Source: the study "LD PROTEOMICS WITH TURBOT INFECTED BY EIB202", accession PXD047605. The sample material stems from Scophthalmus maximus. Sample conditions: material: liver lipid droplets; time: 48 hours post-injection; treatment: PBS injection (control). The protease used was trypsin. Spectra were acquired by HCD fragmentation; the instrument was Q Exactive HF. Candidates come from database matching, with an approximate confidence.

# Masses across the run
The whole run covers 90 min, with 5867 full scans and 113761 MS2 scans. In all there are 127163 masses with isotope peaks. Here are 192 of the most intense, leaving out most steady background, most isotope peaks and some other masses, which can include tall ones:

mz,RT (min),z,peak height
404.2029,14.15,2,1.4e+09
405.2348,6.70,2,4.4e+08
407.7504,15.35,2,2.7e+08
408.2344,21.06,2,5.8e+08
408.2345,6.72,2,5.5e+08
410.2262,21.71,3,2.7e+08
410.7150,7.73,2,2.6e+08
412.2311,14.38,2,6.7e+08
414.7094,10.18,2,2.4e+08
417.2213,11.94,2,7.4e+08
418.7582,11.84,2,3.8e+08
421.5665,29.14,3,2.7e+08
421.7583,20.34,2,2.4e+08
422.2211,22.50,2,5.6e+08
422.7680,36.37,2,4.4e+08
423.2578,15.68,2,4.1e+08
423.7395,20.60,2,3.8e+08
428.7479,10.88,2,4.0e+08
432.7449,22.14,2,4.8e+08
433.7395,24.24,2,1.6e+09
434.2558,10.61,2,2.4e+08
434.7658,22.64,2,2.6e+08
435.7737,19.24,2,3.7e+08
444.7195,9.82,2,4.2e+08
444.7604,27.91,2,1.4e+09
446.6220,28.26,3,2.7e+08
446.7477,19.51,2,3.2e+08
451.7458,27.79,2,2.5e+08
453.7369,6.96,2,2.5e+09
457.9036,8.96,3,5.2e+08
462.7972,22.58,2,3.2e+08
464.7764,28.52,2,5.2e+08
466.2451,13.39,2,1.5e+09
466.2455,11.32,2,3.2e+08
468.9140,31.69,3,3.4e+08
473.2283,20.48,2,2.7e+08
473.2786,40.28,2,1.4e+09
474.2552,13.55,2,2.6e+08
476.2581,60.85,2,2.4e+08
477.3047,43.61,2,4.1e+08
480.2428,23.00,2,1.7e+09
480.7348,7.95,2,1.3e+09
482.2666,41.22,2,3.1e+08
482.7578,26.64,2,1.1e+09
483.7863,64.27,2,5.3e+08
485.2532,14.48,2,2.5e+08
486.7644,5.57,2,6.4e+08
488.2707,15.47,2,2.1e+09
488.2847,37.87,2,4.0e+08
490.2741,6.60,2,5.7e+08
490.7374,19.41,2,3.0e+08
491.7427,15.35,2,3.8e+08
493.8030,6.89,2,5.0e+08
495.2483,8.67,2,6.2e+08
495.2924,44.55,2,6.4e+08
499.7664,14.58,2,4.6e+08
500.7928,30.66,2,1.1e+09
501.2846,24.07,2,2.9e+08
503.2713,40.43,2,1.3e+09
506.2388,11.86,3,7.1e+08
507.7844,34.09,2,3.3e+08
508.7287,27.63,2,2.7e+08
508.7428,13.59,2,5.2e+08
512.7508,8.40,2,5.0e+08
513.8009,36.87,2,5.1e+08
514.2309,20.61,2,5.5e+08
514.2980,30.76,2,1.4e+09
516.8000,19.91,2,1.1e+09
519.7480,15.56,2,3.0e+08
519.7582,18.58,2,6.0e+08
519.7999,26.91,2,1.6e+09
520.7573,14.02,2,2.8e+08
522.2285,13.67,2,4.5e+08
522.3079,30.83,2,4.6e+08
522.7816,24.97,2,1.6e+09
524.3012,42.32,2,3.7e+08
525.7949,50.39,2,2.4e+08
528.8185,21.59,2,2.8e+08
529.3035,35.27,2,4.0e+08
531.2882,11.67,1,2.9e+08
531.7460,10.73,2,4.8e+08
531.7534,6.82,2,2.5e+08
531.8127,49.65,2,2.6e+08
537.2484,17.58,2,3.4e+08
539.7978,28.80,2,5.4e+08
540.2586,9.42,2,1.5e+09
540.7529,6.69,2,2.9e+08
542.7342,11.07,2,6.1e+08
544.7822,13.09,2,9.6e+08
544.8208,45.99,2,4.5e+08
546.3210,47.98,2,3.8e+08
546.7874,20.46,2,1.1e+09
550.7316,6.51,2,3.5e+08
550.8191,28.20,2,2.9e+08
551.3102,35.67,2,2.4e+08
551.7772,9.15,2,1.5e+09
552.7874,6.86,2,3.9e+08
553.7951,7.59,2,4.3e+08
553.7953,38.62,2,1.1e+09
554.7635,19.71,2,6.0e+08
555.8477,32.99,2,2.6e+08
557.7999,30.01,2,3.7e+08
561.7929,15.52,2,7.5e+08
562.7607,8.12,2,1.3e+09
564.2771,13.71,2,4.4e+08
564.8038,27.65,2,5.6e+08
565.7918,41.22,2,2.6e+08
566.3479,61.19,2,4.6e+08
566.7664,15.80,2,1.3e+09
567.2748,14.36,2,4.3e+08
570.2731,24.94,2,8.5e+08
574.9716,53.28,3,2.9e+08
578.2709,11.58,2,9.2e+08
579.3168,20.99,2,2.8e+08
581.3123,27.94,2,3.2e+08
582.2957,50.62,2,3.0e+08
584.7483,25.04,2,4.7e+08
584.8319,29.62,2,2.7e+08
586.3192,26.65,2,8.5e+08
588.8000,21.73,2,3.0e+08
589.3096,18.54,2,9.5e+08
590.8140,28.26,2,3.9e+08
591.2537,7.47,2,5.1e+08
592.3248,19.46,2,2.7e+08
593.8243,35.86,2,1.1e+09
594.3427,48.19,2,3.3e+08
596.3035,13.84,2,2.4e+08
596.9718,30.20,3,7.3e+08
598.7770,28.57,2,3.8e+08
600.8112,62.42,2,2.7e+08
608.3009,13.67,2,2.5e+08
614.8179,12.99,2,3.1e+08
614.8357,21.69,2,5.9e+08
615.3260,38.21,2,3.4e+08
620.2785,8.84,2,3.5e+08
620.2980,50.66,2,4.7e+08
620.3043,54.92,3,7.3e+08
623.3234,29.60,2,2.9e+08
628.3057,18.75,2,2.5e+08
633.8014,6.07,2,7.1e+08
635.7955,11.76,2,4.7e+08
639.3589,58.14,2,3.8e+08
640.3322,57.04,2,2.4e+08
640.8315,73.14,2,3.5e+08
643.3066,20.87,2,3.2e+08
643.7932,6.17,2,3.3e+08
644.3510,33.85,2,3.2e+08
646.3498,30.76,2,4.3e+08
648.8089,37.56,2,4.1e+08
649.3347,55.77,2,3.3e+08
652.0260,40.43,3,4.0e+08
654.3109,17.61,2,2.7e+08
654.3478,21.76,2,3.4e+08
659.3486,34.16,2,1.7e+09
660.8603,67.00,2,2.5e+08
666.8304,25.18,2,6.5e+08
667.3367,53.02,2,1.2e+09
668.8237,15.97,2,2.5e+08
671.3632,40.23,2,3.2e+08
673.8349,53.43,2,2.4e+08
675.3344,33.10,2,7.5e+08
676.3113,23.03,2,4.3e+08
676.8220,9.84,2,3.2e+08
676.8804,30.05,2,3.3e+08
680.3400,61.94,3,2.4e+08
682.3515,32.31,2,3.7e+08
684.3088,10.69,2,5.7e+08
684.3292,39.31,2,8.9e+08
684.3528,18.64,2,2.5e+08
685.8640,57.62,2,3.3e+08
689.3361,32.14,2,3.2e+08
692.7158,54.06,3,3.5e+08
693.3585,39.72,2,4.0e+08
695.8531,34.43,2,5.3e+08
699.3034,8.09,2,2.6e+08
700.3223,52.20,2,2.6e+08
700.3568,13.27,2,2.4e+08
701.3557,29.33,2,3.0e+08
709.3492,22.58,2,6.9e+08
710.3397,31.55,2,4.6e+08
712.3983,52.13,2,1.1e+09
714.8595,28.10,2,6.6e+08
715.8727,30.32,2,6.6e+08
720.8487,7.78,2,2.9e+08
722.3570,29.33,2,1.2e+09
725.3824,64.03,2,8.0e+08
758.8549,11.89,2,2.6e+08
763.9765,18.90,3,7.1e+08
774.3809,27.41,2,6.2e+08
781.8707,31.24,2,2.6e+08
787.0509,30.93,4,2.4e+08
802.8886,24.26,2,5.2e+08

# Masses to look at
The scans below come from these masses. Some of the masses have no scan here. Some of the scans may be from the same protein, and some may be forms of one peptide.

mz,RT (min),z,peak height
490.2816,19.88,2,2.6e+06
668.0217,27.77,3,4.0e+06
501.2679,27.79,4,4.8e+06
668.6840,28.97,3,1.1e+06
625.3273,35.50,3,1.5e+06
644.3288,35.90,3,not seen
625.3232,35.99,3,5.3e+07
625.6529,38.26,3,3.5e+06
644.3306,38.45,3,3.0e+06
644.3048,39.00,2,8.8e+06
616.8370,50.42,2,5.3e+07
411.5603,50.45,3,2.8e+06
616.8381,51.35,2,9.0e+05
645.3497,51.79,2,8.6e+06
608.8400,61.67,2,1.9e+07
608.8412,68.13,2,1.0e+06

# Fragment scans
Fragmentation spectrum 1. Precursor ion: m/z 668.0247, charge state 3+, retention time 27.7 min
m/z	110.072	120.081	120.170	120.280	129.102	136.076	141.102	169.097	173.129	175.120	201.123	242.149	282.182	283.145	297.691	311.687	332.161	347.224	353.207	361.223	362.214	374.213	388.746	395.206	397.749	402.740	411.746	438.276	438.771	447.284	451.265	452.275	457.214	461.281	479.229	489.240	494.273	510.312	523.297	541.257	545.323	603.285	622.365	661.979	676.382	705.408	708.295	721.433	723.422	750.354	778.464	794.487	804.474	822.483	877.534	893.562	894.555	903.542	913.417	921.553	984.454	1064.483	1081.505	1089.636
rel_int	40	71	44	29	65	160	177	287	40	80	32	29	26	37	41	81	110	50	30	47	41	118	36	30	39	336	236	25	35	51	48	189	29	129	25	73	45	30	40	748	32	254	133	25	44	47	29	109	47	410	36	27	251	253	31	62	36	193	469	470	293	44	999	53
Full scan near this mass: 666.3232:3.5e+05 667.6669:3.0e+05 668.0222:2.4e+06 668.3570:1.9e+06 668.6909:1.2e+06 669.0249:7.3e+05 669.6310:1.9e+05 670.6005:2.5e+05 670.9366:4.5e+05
What each peak is: 175.120 y1, 374.213 y3, 489.240 y4, 603.285 y5, 750.354 y6, 913.417 y7, 457.214 y7^2+, 984.454 y8, 1081.505 y9, 541.257 y9^2+, 523.297 b5, 622.365 b6, 311.687 b6^2+, 721.433 b7, 361.223 b7^2+, 822.483 b8, 411.746 b8^2+, 921.553 b9, 461.281 b9^2+, 1089.636 b11, 545.323 b11^2+, 1064.483 y9-NH3, 804.474 b8-H2O, 402.740 b8-H2O^2+, 903.542 b9-H2O, 452.275 b9-H2O^2+, 794.487 a8, 893.562 a9, 141.102 PA-CO internal, 169.097 PA internal, 173.129 VT-CO internal, 201.123 VT internal, 332.161 PAY internal, 395.206 VSHA internal, 479.229 PAYF internal, 708.295 PAYFND internal, 110.072 H immonium, 120.081 F immonium, 136.076 Y immonium
Sequence: KVSHAVVTVPAYFNDAQR (confidence 0.99)

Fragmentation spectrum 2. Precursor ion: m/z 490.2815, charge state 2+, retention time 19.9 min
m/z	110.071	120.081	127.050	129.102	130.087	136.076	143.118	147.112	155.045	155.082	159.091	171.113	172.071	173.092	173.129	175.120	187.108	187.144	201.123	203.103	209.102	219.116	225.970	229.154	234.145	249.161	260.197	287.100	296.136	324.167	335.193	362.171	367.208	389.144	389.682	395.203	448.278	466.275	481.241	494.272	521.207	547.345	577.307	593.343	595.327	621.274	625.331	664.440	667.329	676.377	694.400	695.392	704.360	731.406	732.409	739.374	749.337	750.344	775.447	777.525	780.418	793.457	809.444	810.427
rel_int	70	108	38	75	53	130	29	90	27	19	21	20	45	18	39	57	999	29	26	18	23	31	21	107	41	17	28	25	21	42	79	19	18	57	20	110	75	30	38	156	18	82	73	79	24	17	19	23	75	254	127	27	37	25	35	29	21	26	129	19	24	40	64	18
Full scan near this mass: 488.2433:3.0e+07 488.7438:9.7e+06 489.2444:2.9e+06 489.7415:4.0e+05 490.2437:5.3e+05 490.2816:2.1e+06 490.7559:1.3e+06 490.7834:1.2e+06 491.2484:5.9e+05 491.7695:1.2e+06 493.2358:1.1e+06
What each peak is: 187.108 b2, 324.167 b3, 395.203 b4, 494.272 b5, 593.343 b6, 793.457 b8, 676.377 b7-H2O, 775.447 b8-H2O, 367.208 a4, 466.275 a5, 143.118 AV-CO internal, 171.113 AV internal, 173.129 VT-CO internal, 201.123 VT internal, 209.102 HA internal, 296.136 SHA internal, 110.071 H immonium
Sequence: VSHAVVTVPA (confidence 0.99)

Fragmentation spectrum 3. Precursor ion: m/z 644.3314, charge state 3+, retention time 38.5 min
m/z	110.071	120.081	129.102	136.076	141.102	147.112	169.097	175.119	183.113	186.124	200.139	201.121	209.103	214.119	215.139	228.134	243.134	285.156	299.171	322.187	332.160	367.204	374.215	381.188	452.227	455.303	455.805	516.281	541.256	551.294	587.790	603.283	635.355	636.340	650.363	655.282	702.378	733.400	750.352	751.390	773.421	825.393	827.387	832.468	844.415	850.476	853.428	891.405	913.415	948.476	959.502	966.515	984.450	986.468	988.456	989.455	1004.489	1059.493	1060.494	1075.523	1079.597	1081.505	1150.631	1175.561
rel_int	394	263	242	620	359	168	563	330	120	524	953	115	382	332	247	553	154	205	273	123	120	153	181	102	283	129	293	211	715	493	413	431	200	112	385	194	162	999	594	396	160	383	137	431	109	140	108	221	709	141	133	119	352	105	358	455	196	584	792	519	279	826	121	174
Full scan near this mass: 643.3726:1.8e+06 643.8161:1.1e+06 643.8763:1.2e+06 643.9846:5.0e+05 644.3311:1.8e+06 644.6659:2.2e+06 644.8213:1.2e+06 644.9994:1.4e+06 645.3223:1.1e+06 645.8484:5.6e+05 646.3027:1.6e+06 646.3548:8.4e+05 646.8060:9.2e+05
Compared with scan 1, the neutral mass is about 71.08 Da lighter. Recurring here: that scan's y1, y3, y5, y6, y7, y8, y9 and y9^2+. Moved by the same mass: that scan's b5 to 452.227 (b4 here), b6 to 551.294 (b5 here), b7 to 650.363 (b6 here), b9 to 850.476 (b8 here).
What each peak is: 175.119 y1, 374.215 y3, 603.283 y5, 750.352 y6, 913.415 y7, 984.450 y8, 1081.505 y9, 541.256 y9^2+, 381.188 b3, 452.227 b4, 551.294 b5, 650.363 b6, 850.476 b8, 169.097 b2-H2O, 733.400 b7-H2O, 367.204 b7-H2O^2+, 832.468 b8-H2O, 183.113 VT-H2O internal, 201.121 VT internal, 332.160 PAY internal, 110.071 H immonium, 120.081 F immonium, 136.076 Y immonium
Sequence: VSH[Carbamidomethyl]AVVTVPAYFNDAQR (confidence 0.55); else [Carbamidomethyl]-VSHAVVTVPAYFNDAQR (confidence 0.15)

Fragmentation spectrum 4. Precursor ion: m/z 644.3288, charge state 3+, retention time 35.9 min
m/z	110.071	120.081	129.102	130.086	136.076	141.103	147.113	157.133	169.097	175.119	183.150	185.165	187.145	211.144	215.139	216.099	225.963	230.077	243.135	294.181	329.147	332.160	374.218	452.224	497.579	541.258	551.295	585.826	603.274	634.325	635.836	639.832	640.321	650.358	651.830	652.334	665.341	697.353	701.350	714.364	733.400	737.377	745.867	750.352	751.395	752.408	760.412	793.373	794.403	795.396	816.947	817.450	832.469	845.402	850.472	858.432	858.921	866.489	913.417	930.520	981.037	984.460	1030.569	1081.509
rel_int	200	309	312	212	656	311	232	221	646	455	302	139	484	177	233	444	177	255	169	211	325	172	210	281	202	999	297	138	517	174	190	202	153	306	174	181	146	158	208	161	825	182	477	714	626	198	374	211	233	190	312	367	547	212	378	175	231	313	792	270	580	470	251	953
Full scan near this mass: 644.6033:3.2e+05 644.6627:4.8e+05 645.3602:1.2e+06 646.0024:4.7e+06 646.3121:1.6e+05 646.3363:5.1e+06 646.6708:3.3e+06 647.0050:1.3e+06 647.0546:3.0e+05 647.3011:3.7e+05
Against scan 1, the neutral mass is about 71.09 Da lighter. Shared peaks include scan 1's y1, y3, y5, y6, y7, y8, y9 and y9^2+. Shifted by that mass: scan 1's b7 to 650.358 (b6 here), b8 to 751.395 (b7 here), b9 to 850.472 (b8 here).
What each peak is: 175.119 y1, 374.218 y3, 603.274 y5, 750.352 y6, 913.417 y7, 984.460 y8, 1081.509 y9, 541.258 y9^2+, 452.224 b4, 551.295 b5, 650.358 b6, 751.395 b7, 850.472 b8, 169.097 b2-H2O, 733.400 b7-H2O, 832.469 b8-H2O, 230.077 ND internal, 332.160 PAY internal, 110.071 H immonium, 120.081 F immonium, 136.076 Y immonium
Sequence: VSH[Carbamidomethyl]AVVTVPAYFNDAQR (confidence 0.55); else [Carbamidomethyl]-VSHAVVTVPAYFNDAQR (confidence 0.10)

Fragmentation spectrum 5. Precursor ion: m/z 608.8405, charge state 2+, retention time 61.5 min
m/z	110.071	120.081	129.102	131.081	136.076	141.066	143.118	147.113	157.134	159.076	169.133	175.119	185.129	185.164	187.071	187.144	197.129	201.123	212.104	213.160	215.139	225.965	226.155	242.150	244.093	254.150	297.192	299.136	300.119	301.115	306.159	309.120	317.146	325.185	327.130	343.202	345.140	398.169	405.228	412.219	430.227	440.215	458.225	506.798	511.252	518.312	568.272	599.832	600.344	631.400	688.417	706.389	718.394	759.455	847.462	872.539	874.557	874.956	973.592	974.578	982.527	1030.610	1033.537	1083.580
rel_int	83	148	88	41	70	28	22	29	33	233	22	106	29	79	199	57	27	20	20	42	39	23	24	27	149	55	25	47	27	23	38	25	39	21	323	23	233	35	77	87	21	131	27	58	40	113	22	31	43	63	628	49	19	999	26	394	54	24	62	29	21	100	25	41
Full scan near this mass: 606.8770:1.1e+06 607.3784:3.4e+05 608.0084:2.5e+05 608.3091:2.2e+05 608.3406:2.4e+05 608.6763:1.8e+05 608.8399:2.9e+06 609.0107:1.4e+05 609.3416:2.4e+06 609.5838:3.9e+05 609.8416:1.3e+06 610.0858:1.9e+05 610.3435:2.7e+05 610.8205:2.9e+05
What each peak is: 175.119 y1, 306.159 y2, 405.228 y3, 518.312 y4, 631.400 y5, 688.417 y6, 759.455 y7, 872.539 y8, 973.592 y9, 1030.610 y10, 187.071 b2, 244.093 b3, 345.140 b4, 458.225 b5, 506.798 y10-H2O^2+, 327.130 b4-H2O, 440.215 b5-H2O, 511.252 b6-H2O, 568.272 b7-H2O, 159.076 a2, 317.146 a4, 430.227 a5, 599.832 precursor-H2O^2+, 157.134 IA-CO internal, 185.129 IA internal, 185.164 IV-CO internal, 187.144 TI-CO internal, 197.129 TI-H2O internal, 213.160 IV internal, 215.139 TI internal, 242.150 IAG internal
Sequence: DAGTIAGLIVMR (confidence 0.99)

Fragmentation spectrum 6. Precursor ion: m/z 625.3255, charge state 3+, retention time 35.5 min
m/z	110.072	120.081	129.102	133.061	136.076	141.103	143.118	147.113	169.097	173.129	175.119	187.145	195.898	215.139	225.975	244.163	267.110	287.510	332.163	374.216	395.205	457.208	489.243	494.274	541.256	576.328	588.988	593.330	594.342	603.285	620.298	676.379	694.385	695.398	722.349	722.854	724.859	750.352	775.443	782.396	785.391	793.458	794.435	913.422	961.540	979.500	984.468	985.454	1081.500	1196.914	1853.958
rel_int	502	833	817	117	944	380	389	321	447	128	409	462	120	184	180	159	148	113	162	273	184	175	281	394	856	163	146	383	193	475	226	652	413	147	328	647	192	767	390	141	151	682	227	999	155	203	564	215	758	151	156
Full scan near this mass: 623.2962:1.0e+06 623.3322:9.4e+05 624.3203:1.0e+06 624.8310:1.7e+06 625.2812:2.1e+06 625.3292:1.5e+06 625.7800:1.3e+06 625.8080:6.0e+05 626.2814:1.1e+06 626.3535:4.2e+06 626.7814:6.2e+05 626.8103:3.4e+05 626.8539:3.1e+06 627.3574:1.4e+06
Against scan 1, this peptide measures about 128.10 Da lighter. Recurring here: scan 1's y4, y5, y6, y7, y7^2+, y8, y9 and y9^2+. Moved by the same mass: scan 1's b5 to 395.205 (b4 here), b6 to 494.274 (b5 here), b8 to 694.385 (b7 here), b9 to 793.458 (b8 here), b11 to 961.540 (b10 here).
What each peak is: 175.119 y1, 374.216 y3, 489.243 y4, 603.285 y5, 750.352 y6, 913.422 y7, 457.208 y7^2+, 984.468 y8, 1081.500 y9, 541.256 y9^2+, 395.205 b4, 494.274 b5, 694.385 b7, 793.458 b8, 961.540 b10, 169.097 b2-H2O, 676.379 b7-H2O, 775.443 b8-H2O, 332.163 PAY internal, 110.072 H immonium, 120.081 F immonium, 136.076 Y immonium
Sequence: VSHAVVTVPAYFNDAQR (confidence 0.99)

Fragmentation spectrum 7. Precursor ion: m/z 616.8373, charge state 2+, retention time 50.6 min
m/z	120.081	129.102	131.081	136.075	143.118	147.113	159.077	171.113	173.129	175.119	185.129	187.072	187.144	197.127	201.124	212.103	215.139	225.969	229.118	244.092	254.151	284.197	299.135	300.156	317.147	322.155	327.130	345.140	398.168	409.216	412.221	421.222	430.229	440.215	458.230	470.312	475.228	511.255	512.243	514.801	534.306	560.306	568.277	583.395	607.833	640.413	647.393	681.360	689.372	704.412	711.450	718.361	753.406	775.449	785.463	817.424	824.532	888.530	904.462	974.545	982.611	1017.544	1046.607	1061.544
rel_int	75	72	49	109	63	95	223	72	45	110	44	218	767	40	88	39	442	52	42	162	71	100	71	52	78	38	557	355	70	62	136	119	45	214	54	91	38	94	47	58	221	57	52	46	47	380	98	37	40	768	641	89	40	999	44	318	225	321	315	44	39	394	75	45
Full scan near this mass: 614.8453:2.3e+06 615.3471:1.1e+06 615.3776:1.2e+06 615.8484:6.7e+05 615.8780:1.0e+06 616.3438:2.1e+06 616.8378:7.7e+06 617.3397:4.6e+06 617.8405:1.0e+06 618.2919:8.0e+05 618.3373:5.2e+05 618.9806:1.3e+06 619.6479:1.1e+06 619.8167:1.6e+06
Relative to scan 5, this peptide measures about 15.99 Da heavier. Recurring here: scan 5's b2, b3, b4, b5 and y1. Shifted by that mass: scan 5's y2 to 322.155, y3 to 421.222, y4 to 534.306, y5 to 647.393, y6 to 704.412.
What each peak is: 175.119 y1, 322.155 y2, 421.222 y3, 534.306 y4, 647.393 y5, 704.412 y6, 775.449 y7, 888.530 y8, 1046.607 y10, 187.072 b2, 244.092 b3, 345.140 b4, 458.230 b5, 470.312 y4-CH4SO, 583.395 y5-CH4SO, 640.413 y6-CH4SO, 711.450 y7-CH4SO, 824.532 y8-CH4SO, 982.611 y10-CH4SO, 514.801 y10-H2O^2+, 327.130 b4-H2O, 440.215 b5-H2O, 511.255 b6-H2O, 568.277 b7-H2O, 681.360 b8-H2O, 159.077 a2, 317.147 a4, 430.229 a5, 607.833 precursor-H2O^2+, 143.118 GL-CO internal, 171.113 GL internal, 185.129 IA internal, 187.144 TI-CO internal, 197.127 TI-H2O internal, 215.139 TI internal, 284.197 GLI internal
Sequence: DAGTIAGLIVM[Oxidation]R (confidence 0.99)

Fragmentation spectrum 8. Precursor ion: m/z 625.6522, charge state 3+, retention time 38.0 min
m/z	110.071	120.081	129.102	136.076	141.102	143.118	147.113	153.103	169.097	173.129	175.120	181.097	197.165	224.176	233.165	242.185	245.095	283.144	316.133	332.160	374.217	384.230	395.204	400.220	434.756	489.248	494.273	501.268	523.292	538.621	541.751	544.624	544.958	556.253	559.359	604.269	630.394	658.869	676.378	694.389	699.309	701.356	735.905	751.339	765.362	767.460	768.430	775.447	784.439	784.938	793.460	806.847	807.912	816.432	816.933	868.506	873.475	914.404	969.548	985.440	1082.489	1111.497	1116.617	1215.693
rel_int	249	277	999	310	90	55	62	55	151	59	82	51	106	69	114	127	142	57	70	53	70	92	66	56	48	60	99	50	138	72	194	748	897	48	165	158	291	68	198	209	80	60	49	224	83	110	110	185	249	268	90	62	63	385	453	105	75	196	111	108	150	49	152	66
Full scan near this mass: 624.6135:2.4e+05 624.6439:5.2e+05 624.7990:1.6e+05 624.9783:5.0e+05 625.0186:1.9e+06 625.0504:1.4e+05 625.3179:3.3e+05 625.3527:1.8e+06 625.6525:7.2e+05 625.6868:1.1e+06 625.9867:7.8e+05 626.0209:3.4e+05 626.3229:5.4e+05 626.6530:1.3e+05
Compared with scan 6, this peptide measures about 0.98 Da heavier. Shared peaks include scan 6's b4, b5, b7, b8, y1, y3 and y4. Moved by the same mass: scan 6's y5 to 604.269, y6 to 751.339, y7 to 914.404, y8 to 985.440, y9 to 1082.489.
What each peak is: 175.120 y1, 374.217 y3, 489.248 y4, 604.269 y5, 751.339 y6, 914.404 y7, 985.440 y8, 1082.489 y9, 541.751 y9^2+, 395.204 b4, 494.273 b5, 694.389 b7, 793.460 b8, 169.097 b2-H2O, 676.378 b7-H2O, 775.447 b8-H2O, 332.160 PAY internal, 110.071 H immonium, 120.081 F immonium, 136.076 Y immonium
Sequence: VSHAVVTVPAYFN[Deamidated]DAQR (confidence 0.98)

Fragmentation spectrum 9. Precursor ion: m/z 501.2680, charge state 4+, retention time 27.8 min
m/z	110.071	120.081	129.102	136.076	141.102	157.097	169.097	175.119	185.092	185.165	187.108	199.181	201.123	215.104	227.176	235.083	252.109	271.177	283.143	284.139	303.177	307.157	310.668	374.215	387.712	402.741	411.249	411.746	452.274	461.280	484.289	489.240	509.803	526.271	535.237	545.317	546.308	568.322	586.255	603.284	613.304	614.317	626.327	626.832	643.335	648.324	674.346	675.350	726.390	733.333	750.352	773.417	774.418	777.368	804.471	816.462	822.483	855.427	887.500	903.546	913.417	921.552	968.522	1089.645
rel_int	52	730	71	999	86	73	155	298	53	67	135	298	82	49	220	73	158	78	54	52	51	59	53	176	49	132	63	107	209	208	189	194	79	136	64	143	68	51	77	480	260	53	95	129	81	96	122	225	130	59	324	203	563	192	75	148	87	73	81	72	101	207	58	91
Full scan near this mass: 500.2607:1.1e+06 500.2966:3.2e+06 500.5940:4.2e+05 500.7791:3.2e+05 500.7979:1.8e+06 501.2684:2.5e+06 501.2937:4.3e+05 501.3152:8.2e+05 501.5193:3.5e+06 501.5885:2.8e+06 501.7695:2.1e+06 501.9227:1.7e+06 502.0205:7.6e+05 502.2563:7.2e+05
The same neutral mass as scan 1, at another charge and at about the same time. Shared peaks include scan 1's b9^2+, b11, y1, y3, y4, y5, y6 and y7.
What each peak is: 175.119 y1, 303.177 y2, 374.215 y3, 489.240 y4, 603.284 y5, 750.352 y6, 913.417 y7, 822.483 b8, 411.746 b8^2+, 921.552 b9, 461.280 b9^2+, 509.803 b10^2+, 1089.645 b11, 586.255 y5-NH3, 733.333 y6-NH3, 804.471 b8-H2O, 402.741 b8-H2O^2+, 903.546 b9-H2O, 452.274 b9-H2O^2+, 141.102 PA-CO internal, 169.097 PA internal, 187.108 VS internal, 201.123 VT internal, 110.071 H immonium, 120.081 F immonium, 136.076 Y immonium
Sequence: KVSHAVVTVPAYFNDAQR (confidence 0.99)

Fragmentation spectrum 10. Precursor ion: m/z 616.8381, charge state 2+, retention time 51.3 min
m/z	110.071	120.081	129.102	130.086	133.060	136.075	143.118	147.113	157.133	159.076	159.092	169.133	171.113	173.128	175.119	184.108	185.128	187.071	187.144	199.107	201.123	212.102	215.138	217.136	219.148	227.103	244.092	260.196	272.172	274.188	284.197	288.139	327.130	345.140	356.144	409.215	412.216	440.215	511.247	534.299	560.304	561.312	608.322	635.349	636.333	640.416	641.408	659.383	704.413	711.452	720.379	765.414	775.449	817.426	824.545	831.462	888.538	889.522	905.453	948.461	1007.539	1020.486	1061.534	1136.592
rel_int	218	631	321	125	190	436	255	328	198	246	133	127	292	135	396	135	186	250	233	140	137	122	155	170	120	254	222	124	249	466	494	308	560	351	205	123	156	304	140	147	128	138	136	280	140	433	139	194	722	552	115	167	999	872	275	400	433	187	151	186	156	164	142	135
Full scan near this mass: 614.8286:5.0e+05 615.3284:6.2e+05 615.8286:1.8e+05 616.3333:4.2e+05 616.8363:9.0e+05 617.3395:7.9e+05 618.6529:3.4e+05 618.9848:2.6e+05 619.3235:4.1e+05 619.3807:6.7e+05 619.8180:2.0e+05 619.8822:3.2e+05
The same precursor as scan 7. Recurring here: that scan's b2, b3, b4, y1, y4, y6, y7 and y8.
What each peak is: 175.119 y1, 534.299 y4, 704.413 y6, 775.449 y7, 888.538 y8, 187.071 b2, 244.092 b3, 345.140 b4, 640.416 y6-CH4SO, 711.452 y7-CH4SO, 327.130 b4-H2O, 440.215 b5-H2O, 511.247 b6-H2O, 159.076 a2, 608.322 precursor-NH3^2+, 284.197 GLI internal
Sequence: DAGTIAGLIVM[Oxidation]R (confidence 0.99)

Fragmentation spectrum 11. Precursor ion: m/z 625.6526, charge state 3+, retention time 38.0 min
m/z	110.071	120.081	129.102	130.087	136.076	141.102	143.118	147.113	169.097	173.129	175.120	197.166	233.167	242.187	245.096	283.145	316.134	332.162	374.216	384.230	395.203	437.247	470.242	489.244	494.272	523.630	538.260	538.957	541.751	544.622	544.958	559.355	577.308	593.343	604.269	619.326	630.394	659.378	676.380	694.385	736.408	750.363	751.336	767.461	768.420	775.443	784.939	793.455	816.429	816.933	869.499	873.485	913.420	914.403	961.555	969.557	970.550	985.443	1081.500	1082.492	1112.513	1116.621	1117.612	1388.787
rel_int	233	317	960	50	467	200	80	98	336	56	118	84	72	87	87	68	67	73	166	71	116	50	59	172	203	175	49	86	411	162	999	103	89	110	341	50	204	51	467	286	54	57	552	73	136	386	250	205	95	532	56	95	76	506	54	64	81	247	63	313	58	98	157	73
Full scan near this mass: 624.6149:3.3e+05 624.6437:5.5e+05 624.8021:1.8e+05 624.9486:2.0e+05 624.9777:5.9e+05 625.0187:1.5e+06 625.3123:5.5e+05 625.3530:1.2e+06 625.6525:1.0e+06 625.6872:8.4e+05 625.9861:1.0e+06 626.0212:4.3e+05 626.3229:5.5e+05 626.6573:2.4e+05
Same precursor as scan 8 and at about the same time. Recurring here: that scan's y3, y4, y5, y6, y7, y8, y9 and y9^2+.
What each peak is: 175.120 y1, 374.216 y3, 489.244 y4, 604.269 y5, 751.336 y6, 914.403 y7, 985.443 y8, 1082.492 y9, 541.751 y9^2+, 395.203 b4, 494.272 b5, 593.343 b6, 694.385 b7, 793.455 b8, 961.555 b10, 169.097 b2-H2O, 676.380 b7-H2O, 775.443 b8-H2O, 332.162 PAY internal, 110.071 H immonium, 120.081 F immonium, 136.076 Y immonium
Sequence: VSHAVVTVPAYFN[Deamidated]DAQR (confidence 0.99)

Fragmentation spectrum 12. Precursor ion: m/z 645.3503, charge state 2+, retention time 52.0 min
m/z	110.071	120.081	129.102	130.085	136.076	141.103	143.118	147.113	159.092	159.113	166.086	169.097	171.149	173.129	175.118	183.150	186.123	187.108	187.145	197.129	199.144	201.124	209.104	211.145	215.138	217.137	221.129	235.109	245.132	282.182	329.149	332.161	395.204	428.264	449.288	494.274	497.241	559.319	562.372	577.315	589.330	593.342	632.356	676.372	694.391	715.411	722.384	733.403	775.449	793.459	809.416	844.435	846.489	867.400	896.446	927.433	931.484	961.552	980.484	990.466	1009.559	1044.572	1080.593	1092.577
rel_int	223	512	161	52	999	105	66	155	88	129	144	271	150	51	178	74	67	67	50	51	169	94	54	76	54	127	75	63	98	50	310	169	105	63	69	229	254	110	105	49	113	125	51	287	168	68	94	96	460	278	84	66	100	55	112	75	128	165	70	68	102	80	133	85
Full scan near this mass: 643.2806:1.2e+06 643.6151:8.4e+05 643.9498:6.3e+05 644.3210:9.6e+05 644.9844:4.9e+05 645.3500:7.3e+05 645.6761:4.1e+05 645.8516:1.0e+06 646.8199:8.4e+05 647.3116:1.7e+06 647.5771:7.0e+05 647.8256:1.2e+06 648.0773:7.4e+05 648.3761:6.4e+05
Compared with scan 2, the neutral mass is about 310.14 Da heavier. The peaks in common include scan 2's b2, b4, b5, b6 and b8.
What each peak is: 166.086 y1, 329.149 y2, 497.241 y4, 187.108 b2, 395.204 b4, 494.274 b5, 593.342 b6, 694.391 b7, 793.459 b8, 961.552 b10, 169.097 b2-H2O, 775.449 b8-H2O, 159.113 a2, 171.149 VV-CO internal, 173.129 VT-CO internal, 197.129 VP internal, 199.144 VV internal, 201.124 VT internal, 209.104 HA internal, 235.109 AY internal, 332.161 PAY internal, 110.071 H immonium, 120.081 F immonium, 136.076 Y immonium
Sequence: VSHAVVTVPAYF (confidence 0.99)

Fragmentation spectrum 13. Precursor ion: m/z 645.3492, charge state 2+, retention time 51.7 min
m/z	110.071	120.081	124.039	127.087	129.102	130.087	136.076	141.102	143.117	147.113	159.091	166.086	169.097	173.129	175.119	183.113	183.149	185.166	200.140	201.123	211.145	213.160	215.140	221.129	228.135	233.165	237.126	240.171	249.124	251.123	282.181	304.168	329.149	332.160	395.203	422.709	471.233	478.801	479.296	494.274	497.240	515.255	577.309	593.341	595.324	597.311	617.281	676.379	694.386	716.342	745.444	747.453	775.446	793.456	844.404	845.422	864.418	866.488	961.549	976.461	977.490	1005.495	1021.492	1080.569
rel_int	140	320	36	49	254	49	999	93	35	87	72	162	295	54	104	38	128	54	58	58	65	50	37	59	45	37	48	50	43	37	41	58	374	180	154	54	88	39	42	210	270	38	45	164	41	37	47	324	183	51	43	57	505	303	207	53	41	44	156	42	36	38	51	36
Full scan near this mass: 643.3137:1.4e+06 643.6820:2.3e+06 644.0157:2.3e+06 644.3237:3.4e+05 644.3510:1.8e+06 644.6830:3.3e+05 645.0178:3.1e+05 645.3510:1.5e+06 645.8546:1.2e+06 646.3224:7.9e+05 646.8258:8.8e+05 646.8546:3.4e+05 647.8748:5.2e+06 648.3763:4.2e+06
The same precursor as scan 12 and at about the same time. The peaks in common include that scan's b5, b6, b7, b8, b10, y1, y2 and y4.
What each peak is: 166.086 y1, 329.149 y2, 497.240 y4, 395.203 b4, 494.274 b5, 593.341 b6, 694.386 b7, 793.456 b8, 961.549 b10, 169.097 b2-H2O, 676.379 b7-H2O, 775.446 b8-H2O, 173.129 VT-CO internal, 183.113 VT-H2O internal, 201.123 VT internal, 332.160 PAY internal, 110.071 H immonium, 120.081 F immonium, 136.076 Y immonium
Sequence: VSHAVVTVPAYF (confidence 0.99)

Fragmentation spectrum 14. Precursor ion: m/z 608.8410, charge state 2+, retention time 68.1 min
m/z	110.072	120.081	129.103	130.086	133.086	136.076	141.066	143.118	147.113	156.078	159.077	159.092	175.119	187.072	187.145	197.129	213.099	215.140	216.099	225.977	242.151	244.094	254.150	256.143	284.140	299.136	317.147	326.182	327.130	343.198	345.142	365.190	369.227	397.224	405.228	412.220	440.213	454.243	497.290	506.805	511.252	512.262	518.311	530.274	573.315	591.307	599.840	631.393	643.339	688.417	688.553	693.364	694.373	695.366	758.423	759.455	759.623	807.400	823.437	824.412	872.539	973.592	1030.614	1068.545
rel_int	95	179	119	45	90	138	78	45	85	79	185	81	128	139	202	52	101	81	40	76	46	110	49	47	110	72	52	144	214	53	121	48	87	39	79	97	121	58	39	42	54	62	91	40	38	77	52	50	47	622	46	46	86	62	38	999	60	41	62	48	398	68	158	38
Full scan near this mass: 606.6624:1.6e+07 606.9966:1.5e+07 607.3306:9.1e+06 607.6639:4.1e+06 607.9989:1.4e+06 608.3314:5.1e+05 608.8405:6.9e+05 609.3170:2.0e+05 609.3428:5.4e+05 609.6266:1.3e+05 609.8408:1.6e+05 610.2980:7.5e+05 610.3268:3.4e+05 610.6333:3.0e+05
The same precursor as scan 5, but 7 min later. Shared peaks include scan 5's y3, y4, y5, y6, y7, y8, y9 and y10.
What each peak is: 175.119 y1, 405.228 y3, 518.311 y4, 631.393 y5, 688.417 y6, 759.455 y7, 872.539 y8, 973.592 y9, 1030.614 y10, 187.072 b2, 244.094 b3, 345.142 b4, 506.805 y10-H2O^2+, 327.130 b4-H2O, 440.213 b5-H2O, 511.252 b6-H2O, 159.077 a2, 216.099 a3, 317.147 a4, 599.840 precursor-H2O^2+, 187.145 TI-CO internal, 197.129 TI-H2O internal, 215.140 TI internal, 242.151 IAG internal, 343.198 AGTI internal
Sequence: DAGTIAGLIVMR (confidence 0.99)

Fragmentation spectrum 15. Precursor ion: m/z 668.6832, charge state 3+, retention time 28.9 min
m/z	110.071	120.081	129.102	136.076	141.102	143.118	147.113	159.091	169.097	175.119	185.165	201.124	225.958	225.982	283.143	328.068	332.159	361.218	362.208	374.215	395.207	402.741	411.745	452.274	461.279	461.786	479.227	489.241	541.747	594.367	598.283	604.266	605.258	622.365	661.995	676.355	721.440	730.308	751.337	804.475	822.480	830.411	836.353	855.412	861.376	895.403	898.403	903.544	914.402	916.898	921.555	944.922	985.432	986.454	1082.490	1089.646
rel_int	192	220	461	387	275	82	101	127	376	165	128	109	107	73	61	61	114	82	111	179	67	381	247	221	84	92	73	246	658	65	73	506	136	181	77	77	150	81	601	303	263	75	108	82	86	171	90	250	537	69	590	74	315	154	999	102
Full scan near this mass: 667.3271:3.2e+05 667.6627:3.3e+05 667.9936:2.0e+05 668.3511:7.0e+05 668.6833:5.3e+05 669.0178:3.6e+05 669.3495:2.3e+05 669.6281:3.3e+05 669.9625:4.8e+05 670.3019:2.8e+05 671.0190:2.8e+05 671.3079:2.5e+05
What each peak is: 175.119 y1, 374.215 y3, 489.241 y4, 604.266 y5, 751.337 y6, 914.402 y7, 985.432 y8, 1082.490 y9, 541.747 y9^2+, 622.365 b6, 721.440 b7, 361.218 b7^2+, 822.480 b8, 411.745 b8^2+, 921.555 b9, 461.279 b9^2+, 1089.646 b11, 804.475 b8-H2O, 402.741 b8-H2O^2+, 903.544 b9-H2O, 452.274 b9-H2O^2+, 141.102 PA-CO internal, 169.097 PA internal, 201.124 VT internal, 332.159 PAY internal, 395.207 VSHA internal, 479.227 PAYF internal, 110.071 H immonium, 120.081 F immonium, 136.076 Y immonium
Sequence: KVSHAVVTVPAYFN[Deamidated]DAQR at M+1 (confidence 0.85)

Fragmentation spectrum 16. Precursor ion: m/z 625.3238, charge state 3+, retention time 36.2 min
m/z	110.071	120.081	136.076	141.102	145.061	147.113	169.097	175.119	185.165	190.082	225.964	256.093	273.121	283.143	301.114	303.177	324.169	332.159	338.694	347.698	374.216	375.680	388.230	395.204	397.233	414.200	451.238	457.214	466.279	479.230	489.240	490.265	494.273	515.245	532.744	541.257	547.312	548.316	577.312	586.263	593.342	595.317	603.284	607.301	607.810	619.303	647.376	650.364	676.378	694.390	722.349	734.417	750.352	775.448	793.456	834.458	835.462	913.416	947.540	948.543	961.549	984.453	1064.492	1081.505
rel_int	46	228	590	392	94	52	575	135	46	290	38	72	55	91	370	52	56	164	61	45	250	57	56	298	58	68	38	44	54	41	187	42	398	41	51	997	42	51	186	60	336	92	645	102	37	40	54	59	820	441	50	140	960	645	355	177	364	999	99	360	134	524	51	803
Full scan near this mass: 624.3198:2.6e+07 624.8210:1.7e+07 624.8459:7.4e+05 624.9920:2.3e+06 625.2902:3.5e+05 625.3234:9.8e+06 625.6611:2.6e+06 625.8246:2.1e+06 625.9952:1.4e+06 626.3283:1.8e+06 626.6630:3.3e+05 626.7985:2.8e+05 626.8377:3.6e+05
The same precursor as scan 6. The peaks in common include that scan's y4, y5, y6, y7, y7^2+, y8, y9 and y9^2+.
What each peak is: 175.119 y1, 303.177 y2, 374.216 y3, 489.240 y4, 603.284 y5, 750.352 y6, 375.680 y6^2+, 913.416 y7, 457.214 y7^2+, 984.453 y8, 1081.505 y9, 541.257 y9^2+, 324.169 b3, 395.204 b4, 494.273 b5, 593.342 b6, 694.390 b7, 347.698 b7^2+, 793.456 b8, 397.233 b8^2+, 961.549 b10, 586.263 y5-NH3, 532.744 y9-NH3^2+, 169.097 b2-H2O, 676.378 b7-H2O, 338.694 b7-H2O^2+, 775.448 b8-H2O, 388.230 b8-H2O^2+, 466.279 a5, 301.114 NDA internal, 332.159 PAY internal, 479.230 PAYF internal, 110.071 H immonium, 120.081 F immonium, 136.076 Y immonium
Sequence: VSHAVVTVPAYFNDAQR (confidence 0.99)

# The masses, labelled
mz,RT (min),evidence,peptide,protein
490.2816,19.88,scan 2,VSHAVVTVPA,78 kDa glucose-regulated protein (A0A6A4SK68)
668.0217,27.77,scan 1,KVSHAVVTVPAYFNDAQR,78 kDa glucose-regulated protein (A0A6A4SK68)
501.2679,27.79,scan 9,KVSHAVVTVPAYFNDAQR,78 kDa glucose-regulated protein (A0A6A4SK68)
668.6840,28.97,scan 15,KVSHAVVTVPAYFN[Deamidated]DAQR at M+1,78 kDa glucose-regulated protein (A0A6A4SK68)
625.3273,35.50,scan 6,VSHAVVTVPAYFNDAQR,78 kDa glucose-regulated protein (A0A6A4SK68)
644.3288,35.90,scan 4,VSH[Carbamidomethyl]AVVTVPAYFNDAQR (uncertain),"78 kDa glucose-regulated protein (A0A6A4SK68), if the peptide is right"
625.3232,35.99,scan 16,VSHAVVTVPAYFNDAQR,78 kDa glucose-regulated protein (A0A6A4SK68)
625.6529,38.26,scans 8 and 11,VSHAVVTVPAYFN[Deamidated]DAQR,78 kDa glucose-regulated protein (A0A6A4SK68)
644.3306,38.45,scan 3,VSH[Carbamidomethyl]AVVTVPAYFNDAQR (uncertain),"78 kDa glucose-regulated protein (A0A6A4SK68), if the peptide is right"
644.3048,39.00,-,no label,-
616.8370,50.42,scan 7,DAGTIAGLIVM[Oxidation]R,78 kDa glucose-regulated protein (A0A6A4SK68)
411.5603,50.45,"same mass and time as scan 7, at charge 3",DAGTIAGLIVM[Oxidation]R,78 kDa glucose-regulated protein (A0A6A4SK68)
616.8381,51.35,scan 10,DAGTIAGLIVM[Oxidation]R,78 kDa glucose-regulated protein (A0A6A4SK68)
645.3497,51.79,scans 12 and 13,VSHAVVTVPAYF,78 kDa glucose-regulated protein (A0A6A4SK68)
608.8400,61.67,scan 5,DAGTIAGLIVMR,78 kDa glucose-regulated protein (A0A6A4SK68)
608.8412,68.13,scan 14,DAGTIAGLIVMR,78 kDa glucose-regulated protein (A0A6A4SK68)

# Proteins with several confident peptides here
- Scans 1, 2, 5, 6, 7, 8, 9, 10, 11, 12, 13, 14, 15 and 16: 5 peptides of 78 kDa glucose-regulated protein (F2P81_016076, A0A6A4SK68). These scans cover residues 212-229 and 234-245 of its 704 residues. Scans 3 and 4 may belong here too.